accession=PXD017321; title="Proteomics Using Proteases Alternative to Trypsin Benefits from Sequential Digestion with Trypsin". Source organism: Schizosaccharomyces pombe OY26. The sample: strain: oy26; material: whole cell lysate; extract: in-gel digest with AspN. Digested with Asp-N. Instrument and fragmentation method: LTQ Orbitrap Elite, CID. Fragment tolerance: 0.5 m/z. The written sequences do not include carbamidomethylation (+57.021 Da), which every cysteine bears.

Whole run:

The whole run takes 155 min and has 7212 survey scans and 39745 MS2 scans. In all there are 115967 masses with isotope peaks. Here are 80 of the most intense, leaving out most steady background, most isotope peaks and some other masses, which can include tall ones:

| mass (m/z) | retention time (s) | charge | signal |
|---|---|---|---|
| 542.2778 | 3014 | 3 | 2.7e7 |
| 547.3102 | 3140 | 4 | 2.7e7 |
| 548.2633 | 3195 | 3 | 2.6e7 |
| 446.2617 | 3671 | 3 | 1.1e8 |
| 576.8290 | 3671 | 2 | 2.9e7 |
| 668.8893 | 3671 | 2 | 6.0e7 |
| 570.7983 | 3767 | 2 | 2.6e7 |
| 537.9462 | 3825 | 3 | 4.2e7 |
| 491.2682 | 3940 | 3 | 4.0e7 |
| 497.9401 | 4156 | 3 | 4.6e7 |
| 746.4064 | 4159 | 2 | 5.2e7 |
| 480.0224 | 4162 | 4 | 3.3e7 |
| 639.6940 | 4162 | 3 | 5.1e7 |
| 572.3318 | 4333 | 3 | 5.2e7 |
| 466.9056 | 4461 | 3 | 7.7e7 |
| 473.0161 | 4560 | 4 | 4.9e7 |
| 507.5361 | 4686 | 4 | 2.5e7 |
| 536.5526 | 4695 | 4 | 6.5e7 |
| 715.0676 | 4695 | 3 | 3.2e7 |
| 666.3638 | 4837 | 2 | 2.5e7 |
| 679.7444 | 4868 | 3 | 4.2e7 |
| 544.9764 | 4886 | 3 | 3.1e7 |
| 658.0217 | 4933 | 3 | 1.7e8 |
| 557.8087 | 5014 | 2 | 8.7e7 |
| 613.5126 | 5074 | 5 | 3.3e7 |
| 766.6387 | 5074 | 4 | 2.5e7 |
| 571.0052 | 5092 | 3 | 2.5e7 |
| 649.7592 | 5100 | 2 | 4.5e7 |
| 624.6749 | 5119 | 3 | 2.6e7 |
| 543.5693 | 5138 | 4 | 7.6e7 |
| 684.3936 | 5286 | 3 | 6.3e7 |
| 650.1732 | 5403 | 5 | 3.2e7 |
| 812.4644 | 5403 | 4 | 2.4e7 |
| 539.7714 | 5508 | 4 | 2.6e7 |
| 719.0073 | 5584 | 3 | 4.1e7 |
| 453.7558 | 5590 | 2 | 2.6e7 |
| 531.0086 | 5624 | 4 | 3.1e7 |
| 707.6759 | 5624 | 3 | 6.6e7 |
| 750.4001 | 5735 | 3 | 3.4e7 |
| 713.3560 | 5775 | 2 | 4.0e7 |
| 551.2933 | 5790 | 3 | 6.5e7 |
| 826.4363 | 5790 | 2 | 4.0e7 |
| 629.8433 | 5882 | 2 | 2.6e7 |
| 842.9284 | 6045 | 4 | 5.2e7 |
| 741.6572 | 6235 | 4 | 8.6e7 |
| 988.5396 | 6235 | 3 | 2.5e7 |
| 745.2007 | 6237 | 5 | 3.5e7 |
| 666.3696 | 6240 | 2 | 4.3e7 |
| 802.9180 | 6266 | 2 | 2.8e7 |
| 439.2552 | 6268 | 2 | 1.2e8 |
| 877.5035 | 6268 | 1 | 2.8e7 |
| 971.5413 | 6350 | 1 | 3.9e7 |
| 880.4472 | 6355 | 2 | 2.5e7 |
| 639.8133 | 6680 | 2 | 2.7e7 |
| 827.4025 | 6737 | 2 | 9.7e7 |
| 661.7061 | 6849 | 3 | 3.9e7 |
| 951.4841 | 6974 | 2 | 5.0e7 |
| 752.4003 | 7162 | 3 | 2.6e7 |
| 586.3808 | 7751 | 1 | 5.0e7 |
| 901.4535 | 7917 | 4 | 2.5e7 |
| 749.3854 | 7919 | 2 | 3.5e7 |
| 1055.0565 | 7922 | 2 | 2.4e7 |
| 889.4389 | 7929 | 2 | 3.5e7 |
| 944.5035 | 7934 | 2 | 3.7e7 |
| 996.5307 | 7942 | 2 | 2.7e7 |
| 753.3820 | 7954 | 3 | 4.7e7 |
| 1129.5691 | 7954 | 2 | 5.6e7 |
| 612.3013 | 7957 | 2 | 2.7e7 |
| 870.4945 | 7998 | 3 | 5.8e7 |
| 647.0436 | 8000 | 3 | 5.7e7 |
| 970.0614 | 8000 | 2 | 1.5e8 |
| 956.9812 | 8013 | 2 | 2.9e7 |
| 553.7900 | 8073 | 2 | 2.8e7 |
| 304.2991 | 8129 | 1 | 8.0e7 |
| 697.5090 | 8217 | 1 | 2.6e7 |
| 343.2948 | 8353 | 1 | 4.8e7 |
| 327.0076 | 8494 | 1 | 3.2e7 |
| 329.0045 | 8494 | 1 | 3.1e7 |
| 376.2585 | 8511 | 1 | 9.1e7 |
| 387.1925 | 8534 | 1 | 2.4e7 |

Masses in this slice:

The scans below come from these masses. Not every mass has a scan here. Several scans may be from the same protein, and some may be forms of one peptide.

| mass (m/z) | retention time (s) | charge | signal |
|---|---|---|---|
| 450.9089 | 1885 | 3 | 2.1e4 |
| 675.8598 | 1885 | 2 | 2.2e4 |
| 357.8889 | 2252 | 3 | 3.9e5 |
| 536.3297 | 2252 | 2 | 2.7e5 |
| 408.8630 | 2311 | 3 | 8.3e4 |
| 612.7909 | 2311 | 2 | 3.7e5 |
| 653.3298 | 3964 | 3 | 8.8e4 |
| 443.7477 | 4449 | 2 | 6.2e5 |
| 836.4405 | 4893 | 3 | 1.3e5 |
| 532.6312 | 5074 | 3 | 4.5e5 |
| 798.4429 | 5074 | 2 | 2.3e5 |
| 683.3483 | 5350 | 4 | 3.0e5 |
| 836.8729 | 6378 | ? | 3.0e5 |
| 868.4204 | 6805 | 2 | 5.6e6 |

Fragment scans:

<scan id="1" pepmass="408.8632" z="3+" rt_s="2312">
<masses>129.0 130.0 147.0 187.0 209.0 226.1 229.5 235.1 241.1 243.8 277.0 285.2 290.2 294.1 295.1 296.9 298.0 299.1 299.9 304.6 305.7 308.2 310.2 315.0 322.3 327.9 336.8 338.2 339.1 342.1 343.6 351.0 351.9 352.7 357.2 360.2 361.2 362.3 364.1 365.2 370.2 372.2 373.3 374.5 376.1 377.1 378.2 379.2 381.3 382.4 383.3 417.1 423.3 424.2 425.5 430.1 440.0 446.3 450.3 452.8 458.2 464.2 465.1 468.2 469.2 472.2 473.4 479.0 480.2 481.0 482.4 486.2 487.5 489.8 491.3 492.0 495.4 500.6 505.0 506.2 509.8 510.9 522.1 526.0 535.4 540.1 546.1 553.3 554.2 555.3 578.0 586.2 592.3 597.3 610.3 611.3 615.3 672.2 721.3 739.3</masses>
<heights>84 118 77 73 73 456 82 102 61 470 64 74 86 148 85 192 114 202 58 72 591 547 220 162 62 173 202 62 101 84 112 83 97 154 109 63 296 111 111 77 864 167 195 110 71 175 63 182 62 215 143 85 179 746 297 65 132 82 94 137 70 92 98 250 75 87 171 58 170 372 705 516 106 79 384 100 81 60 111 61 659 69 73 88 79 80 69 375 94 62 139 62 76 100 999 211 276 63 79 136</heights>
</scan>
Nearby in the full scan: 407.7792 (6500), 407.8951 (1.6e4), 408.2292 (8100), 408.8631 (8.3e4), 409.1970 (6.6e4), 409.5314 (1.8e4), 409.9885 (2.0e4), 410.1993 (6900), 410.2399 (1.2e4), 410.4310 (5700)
Rank 1: DKLEEGENYK
P(correct): 99%
Alternatives: none close
Source protein: Probable glutamate--tRNA ligase, cytoplasmic (gus1, O13775)
Marked peaks: 243.8 (b4^2) | 305.7 (y5^2) | 308.2 (b5^2) | 310.2 (y2) | 336.8 (b6^2) | 357.2 (b3) | 370.2 (y6^2) | 424.2 (y3) | 468.2 (b4-18) | 469.2 (b4-18+i) | 486.2 (b4) | 491.3 (y8^2) | 553.3 (y4) | 554.2 (y4+i) | 592.3 (y5-18) | 597.3 (b5-18) | 610.3 (y5) | 611.3 (y5+i) | 615.3 (b5) | 739.3 (y6)

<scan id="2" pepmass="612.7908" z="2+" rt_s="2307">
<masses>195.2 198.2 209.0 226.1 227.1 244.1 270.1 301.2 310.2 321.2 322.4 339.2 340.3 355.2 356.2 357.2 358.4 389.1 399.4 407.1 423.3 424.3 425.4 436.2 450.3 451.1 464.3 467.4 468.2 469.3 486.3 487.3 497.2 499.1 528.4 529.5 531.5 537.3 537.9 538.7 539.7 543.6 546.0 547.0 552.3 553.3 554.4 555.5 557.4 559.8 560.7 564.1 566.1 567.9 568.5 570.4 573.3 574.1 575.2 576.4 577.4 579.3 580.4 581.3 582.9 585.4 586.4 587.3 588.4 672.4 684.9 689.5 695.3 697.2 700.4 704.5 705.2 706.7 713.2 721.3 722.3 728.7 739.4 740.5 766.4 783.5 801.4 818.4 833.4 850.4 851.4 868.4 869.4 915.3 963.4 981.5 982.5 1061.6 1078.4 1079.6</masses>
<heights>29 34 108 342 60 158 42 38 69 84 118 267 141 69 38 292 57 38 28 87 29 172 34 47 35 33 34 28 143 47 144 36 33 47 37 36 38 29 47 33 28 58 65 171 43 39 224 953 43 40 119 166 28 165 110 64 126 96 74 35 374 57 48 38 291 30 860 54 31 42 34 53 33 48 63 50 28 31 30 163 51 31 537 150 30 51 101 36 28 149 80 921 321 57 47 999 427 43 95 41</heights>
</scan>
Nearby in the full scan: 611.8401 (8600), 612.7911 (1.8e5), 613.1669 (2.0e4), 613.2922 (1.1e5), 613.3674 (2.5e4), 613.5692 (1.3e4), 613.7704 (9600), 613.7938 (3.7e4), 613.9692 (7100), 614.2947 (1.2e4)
Same neutral mass as scan 1, at another charge and at about the same time. Recurring here: scan 1's b3, b4, y2, y3, y4 and y6.
Rank 1: DKLEEGENYK
P(correct): 99%
Alternatives: none close
Source protein: Probable glutamate--tRNA ligase, cytoplasmic (gus1, O13775)
Marked peaks: 226.1 (b2-18) | 244.1 (b2) | 310.2 (y2) | 339.2 (b3-18) | 357.2 (b3) | 407.1 (y3-17) | 424.3 (y3) | 425.4 (y3+i) | 468.2 (b4-18) | 486.3 (b4) | 487.3 (b4+i) | 553.3 (y4) | 555.5 (y9^2) | 672.4 (b6) | 721.3 (y6-18) | 739.4 (y6) | 740.5 (y6+i) | 801.4 (b7) | 850.4 (y7-18) | 851.4 (y7-18+i) | 868.4 (y7) | 869.4 (y7+i) | 915.3 (b8) | 963.4 (y8-18) | 981.5 (y8) | 982.5 (y8+i) | 1061.6 (b9-17) | 1078.4 (b9) | 1079.6 (b9+i)

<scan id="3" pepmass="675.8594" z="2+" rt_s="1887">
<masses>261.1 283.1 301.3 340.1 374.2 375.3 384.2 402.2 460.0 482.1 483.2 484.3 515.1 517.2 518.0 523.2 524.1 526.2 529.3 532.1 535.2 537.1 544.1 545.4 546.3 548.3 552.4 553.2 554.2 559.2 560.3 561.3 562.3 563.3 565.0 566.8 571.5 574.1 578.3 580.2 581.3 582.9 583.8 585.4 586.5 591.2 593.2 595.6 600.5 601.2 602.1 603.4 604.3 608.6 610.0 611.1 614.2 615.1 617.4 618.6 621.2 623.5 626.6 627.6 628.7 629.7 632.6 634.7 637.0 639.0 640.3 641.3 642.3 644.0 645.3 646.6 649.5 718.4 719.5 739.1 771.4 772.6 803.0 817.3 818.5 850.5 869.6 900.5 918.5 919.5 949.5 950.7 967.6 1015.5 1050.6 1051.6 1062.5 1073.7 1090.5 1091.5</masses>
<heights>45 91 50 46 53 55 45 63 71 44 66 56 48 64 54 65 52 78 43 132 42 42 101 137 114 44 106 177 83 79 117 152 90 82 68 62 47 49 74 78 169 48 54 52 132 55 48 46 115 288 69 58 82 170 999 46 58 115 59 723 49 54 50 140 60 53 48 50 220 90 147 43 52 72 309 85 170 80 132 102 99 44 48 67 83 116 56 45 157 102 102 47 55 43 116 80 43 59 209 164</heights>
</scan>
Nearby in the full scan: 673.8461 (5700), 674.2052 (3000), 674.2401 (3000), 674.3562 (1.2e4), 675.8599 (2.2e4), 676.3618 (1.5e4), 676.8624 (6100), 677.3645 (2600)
Rank 1: DGKTVNRYGVKN
P(correct): 99%
Alternatives: none close
Source protein: Probable glutamate--tRNA ligase, cytoplasmic (gus1, O13775)
Marked peaks: 261.1 (y2) | 283.1 (b3-18) | 301.3 (b3) | 374.2 (a4) | 384.2 (b4-18) | 402.2 (b4) | 483.2 (b5-18) | 580.2 (y5) | 610.0 (b11^2) | 615.1 (b6) | 618.6 (y11^2) | 771.4 (b7) | 772.6 (b7+i) | 850.5 (y7) | 949.5 (y8) | 950.7 (y8+i) | 1050.6 (y9) | 1051.6 (y9+i) | 1090.5 (b10) | 1091.5 (b10+i)

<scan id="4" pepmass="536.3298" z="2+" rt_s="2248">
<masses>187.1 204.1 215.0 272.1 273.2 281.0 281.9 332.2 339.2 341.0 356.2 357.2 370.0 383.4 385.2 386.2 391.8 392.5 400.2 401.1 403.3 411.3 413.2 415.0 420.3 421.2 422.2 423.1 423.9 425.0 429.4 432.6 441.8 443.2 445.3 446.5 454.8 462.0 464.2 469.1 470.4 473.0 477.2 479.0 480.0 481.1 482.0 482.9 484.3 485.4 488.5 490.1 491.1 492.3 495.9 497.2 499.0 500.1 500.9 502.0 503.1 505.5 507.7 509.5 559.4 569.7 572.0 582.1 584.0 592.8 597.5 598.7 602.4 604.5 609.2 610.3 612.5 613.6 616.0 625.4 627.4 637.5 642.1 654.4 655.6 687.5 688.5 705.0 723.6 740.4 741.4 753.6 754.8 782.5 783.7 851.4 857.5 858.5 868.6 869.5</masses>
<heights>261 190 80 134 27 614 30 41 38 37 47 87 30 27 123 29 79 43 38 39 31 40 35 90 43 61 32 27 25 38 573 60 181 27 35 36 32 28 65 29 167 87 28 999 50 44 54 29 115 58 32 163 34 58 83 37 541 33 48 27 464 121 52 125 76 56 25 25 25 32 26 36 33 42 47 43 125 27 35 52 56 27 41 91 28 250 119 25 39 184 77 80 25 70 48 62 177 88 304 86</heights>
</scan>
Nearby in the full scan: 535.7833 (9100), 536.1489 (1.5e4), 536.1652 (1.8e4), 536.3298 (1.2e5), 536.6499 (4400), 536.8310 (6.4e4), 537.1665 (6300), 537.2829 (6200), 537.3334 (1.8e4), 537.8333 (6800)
Rank 1: DVGIKNLKKG
P(correct): 99%
Alternatives: none close
Source protein: Probable glutamate--tRNA ligase, cytoplasmic (gus1, O13775)
Marked peaks: 187.1 (a2 or y2-17) | 204.1 (y2) | 215.0 (b2) | 272.1 (b3) | 332.2 (y3) | 357.2 (a4) | 385.2 (b4) | 386.2 (b4+i) | 429.4 (y8^2) | 445.3 (y4) | 479.0 (y9^2) | 499.0 (b9^2) | 559.4 (y5) | 627.4 (b6) | 687.5 (y6) | 688.5 (y6+i) | 740.4 (b7) | 741.4 (b7+i) | 857.5 (y8) | 858.5 (y8+i) | 868.6 (b8) | 869.5 (b8+i)

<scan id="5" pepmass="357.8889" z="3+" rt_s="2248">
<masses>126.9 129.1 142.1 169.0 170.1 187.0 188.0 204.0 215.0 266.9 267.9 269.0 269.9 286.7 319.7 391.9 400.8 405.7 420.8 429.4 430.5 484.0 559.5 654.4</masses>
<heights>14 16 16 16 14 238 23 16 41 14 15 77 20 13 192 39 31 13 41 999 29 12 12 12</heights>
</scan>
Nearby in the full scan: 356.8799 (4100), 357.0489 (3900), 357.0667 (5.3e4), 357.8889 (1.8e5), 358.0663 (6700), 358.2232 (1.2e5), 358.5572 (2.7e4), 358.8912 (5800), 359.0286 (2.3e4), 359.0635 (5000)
Rank 1: DVGIKNLKKG
P(correct): 90%
Alternatives: none close
Source protein: Probable glutamate--tRNA ligase, cytoplasmic (gus1, O13775)
Marked peaks: 187.0 (a2 or y2-17) | 215.0 (b2) | 319.7 (y9^3) | 391.9 (y7-18^2) | 400.8 (y7^2) | 429.4 (y8^2)

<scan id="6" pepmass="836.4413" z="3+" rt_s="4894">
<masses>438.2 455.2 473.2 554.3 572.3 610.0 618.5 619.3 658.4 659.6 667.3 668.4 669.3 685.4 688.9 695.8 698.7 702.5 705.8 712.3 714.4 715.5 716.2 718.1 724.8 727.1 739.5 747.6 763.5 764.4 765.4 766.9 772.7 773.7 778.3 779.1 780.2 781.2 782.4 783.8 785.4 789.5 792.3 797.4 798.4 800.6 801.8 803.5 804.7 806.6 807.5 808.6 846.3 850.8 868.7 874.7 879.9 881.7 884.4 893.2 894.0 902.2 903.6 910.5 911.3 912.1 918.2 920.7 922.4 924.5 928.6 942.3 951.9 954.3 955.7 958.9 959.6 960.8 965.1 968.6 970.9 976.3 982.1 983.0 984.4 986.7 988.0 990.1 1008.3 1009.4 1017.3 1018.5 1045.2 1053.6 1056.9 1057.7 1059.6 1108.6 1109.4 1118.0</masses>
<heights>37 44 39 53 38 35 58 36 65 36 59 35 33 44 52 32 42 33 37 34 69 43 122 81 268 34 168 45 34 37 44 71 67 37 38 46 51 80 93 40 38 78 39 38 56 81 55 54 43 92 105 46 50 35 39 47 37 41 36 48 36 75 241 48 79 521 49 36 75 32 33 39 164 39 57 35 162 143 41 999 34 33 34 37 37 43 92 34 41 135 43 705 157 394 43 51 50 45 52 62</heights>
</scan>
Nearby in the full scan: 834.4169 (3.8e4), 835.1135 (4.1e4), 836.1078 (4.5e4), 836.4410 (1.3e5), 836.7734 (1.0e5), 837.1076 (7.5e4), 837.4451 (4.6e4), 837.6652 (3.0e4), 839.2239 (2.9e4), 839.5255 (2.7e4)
Rank 1: DGTQAVLFNIPDGKTVNRYGVKN[Deamidated]
P(correct): 50%
Alternatives: DGTQAVLFNIPDGKTVN[Deamidated]RYGVKN (20%)
Source protein: Probable glutamate--tRNA ligase, cytoplasmic (gus1, O13775), if the peptide is right
Marked peaks (best match): 473.2 (b5) | 572.3 (b6) | 685.4 (b7) | 724.8 (y13^2) | 781.2 (y14^2) | 912.1 (y16^2) | 959.6 (y17-18^2) | 968.6 (y17^2) | 1018.5 (y18^2) | 1053.6 (y19^2) | 1059.6 (b10)

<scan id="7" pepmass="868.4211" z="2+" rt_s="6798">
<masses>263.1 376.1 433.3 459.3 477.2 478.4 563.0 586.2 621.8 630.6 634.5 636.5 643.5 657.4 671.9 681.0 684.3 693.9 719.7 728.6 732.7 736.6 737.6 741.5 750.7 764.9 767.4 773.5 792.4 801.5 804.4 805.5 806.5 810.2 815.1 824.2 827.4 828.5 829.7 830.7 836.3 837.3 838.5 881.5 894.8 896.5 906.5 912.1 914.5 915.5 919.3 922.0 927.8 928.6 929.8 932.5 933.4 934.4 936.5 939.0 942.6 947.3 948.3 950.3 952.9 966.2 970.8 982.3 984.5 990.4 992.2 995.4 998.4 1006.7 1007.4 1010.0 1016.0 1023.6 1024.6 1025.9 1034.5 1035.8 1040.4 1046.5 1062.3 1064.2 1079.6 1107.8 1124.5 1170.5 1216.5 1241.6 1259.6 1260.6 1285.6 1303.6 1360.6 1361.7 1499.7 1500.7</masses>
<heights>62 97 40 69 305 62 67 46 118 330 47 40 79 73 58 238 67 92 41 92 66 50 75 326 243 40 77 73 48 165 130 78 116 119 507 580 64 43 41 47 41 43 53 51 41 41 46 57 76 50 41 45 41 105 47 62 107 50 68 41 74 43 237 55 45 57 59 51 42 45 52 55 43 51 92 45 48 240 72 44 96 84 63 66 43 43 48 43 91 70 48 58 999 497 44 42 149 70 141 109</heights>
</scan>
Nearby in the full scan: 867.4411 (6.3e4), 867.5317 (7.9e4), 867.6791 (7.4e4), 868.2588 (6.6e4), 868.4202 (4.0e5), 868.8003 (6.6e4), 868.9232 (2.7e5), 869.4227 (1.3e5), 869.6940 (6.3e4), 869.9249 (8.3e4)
Rank 1: DFLTPQTEFHSPVFA
P(correct): 99%
Alternatives: none close
Source protein: Probable glutamate--tRNA ligase, cytoplasmic (gus1, O13775)
Marked peaks: 263.1 (b2) | 376.1 (b3) | 433.3 (y4) | 459.3 (b4-18) | 477.2 (b4) | 478.4 (b4+i) | 630.6 (y11^2) | 657.4 (y6) | 681.0 (y12^2) | 684.3 (b6-18) | 728.6 (y13-18^2) | 741.5 (b13-18^2) | 804.4 (y7) | 805.5 (y7+i) | 824.2 (b14^2) | 914.5 (b8-18) | 932.5 (b8) | 933.4 (y8) | 934.4 (y8+i) | 1034.5 (y9) | 1079.6 (b9) | 1216.5 (b10) | 1241.6 (y11-18) | 1259.6 (y11) | 1260.6 (y11+i) | 1285.6 (b11-18) | 1303.6 (b11) | 1360.6 (y12) | 1361.7 (y12+i) | 1499.7 (b13) | 1500.7 (b13+i)

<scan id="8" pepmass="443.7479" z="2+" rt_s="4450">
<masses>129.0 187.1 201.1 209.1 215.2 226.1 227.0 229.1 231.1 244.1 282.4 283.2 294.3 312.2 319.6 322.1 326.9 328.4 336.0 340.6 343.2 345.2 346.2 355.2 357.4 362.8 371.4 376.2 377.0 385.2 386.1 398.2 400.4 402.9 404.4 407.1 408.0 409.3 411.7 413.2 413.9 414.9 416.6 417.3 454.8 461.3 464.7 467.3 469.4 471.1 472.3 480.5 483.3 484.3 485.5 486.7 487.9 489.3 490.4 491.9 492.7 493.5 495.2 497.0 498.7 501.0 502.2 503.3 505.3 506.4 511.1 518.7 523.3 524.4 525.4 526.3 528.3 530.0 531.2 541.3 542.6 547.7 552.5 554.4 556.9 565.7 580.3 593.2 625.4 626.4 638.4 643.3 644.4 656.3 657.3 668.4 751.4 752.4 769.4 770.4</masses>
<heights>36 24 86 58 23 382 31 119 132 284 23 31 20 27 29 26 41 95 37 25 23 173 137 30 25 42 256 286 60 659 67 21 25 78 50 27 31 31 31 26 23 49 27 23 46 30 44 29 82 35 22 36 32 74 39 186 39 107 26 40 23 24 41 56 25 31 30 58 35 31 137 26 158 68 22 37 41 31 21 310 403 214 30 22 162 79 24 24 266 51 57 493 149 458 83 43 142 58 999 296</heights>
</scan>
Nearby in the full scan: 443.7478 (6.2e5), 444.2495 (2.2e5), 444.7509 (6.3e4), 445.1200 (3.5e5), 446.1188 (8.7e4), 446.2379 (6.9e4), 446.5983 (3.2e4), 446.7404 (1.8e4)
Rank 1: DKTPVDLV
P(correct): 99%
Alternatives: none close
Source protein: Probable glutamate--tRNA ligase, cytoplasmic (gus1, O13775)
Marked peaks: 226.1 (b2-18) | 231.1 (y2) | 244.1 (b2) | 345.2 (b3) | 346.2 (y3) | 385.2 (b7^2) | 523.3 (b5-18) | 524.4 (b5-18+i) | 541.3 (b5) | 625.4 (y6-18) | 626.4 (y6-18+i) | 643.3 (y6) | 644.4 (y6+i) | 656.3 (b6) | 657.3 (b6+i) | 751.4 (b7-18) | 769.4 (b7) | 770.4 (b7+i)

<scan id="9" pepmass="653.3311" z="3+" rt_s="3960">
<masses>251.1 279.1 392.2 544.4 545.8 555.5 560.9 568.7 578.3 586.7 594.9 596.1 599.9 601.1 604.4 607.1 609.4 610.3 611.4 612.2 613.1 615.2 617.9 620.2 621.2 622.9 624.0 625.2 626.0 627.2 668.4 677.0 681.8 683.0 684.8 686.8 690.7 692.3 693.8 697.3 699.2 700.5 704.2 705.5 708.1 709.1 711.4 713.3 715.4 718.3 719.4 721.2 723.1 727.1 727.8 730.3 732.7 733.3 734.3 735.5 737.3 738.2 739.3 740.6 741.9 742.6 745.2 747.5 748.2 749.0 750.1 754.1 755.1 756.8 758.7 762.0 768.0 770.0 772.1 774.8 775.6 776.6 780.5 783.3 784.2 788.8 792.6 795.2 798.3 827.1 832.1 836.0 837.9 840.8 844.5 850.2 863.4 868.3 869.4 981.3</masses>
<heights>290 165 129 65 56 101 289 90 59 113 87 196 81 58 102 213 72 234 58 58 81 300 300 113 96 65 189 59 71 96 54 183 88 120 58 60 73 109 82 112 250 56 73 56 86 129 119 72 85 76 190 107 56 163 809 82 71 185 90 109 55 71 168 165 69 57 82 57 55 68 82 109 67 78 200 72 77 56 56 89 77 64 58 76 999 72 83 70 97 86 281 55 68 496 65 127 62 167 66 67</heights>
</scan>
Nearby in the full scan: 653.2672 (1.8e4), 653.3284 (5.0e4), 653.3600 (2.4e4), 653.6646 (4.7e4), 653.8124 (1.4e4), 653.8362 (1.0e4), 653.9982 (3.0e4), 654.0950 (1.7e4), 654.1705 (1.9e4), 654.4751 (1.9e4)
Compared with scan 2, the neutral mass is about 733.40 Da heavier. The peaks in common include that scan's y6, y7 and y9^2.
Rank 1: DYLITKDKLEEGENYK
P(correct): 99%
Alternatives: none close
Source protein: Probable glutamate--tRNA ligase, cytoplasmic (gus1, O13775)
Marked peaks: 251.1 (a2) | 279.1 (b2) | 392.2 (b3) | 545.8 (b9^2) | 555.5 (y9^2) | 610.3 (y5) | 611.4 (y5+i) | 613.1 (y10^2) | 615.2 (y15^3) | 677.0 (y11^2) | 727.8 (y12^2) | 739.3 (y6) | 768.0 (b13^2) | 784.2 (y13^2) | 840.8 (y14^2) | 868.3 (y7) | 869.4 (y7+i)

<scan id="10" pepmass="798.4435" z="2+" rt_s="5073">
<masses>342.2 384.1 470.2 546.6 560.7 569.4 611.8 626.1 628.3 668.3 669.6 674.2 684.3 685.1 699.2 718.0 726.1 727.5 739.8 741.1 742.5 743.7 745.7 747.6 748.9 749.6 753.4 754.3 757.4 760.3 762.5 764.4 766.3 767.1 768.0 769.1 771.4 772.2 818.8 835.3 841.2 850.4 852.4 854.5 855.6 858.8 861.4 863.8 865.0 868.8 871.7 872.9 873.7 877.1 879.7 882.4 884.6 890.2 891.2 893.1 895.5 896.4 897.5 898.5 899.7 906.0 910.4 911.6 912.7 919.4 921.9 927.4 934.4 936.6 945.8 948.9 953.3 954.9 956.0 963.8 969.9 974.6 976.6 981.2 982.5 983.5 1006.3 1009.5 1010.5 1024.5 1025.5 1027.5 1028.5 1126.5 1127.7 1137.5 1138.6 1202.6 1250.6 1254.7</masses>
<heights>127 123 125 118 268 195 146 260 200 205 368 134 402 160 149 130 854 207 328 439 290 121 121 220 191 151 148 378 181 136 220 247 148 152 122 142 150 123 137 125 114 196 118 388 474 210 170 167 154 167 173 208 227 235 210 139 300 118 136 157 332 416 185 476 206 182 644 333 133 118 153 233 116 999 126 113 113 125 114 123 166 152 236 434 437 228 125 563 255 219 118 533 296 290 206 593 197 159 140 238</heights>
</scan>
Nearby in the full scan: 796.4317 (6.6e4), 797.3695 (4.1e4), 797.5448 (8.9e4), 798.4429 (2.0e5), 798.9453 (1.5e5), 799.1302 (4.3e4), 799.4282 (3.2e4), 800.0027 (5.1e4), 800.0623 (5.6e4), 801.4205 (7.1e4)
Rank 1: DIIQVERKGYYIV
P(correct): 99%
Alternatives: none close
Source protein: Probable glutamate--tRNA ligase, cytoplasmic (gus1, O13775)
Marked peaks: 342.2 (b3) | 470.2 (b4) | 569.4 (b5) | 684.3 (y11^2) | 741.1 (y12^2) | 742.5 (y6) | 743.7 (y6+i) | 854.5 (b7) | 898.5 (y7) | 899.7 (y7+i) | 982.5 (b8) | 983.5 (b8+i) | 1027.5 (y8) | 1028.5 (y8+i) | 1126.5 (y9) | 1202.6 (b10) | 1254.7 (y10)

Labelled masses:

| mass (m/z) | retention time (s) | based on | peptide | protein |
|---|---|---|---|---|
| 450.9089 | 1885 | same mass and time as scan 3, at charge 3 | DGKTVNRYGVKN | gus1 |
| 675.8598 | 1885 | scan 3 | DGKTVNRYGVKN | gus1 |
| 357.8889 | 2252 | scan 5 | DVGIKNLKKG | gus1 |
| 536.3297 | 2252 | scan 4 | DVGIKNLKKG | gus1 |
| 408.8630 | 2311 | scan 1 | DKLEEGENYK | gus1 |
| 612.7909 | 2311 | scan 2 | DKLEEGENYK | gus1 |
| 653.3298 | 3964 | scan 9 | DYLITKDKLEEGENYK | gus1 |
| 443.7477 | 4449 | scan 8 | DKTPVDLV | gus1 |
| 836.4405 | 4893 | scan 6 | DGTQAVLFNIPDGKTVNRYGVKN[Deamidated] (uncertain) | gus1, if the peptide is right |
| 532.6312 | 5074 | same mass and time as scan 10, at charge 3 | DIIQVERKGYYIV | gus1 |
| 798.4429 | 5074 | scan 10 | DIIQVERKGYYIV | gus1 |
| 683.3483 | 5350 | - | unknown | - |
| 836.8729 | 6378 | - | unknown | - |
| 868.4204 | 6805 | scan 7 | DFLTPQTEFHSPVFA | gus1 |

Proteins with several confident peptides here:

- Scans 1, 2, 3, 4, 5, 7, 8, 9 and 10: 7 peptides of Probable glutamate--tRNA ligase, cytoplasmic (gus1, O13775). These scans cover residues 626-633, 636-689 and 705-716 of its 716 residues. Scan 6 may belong here too.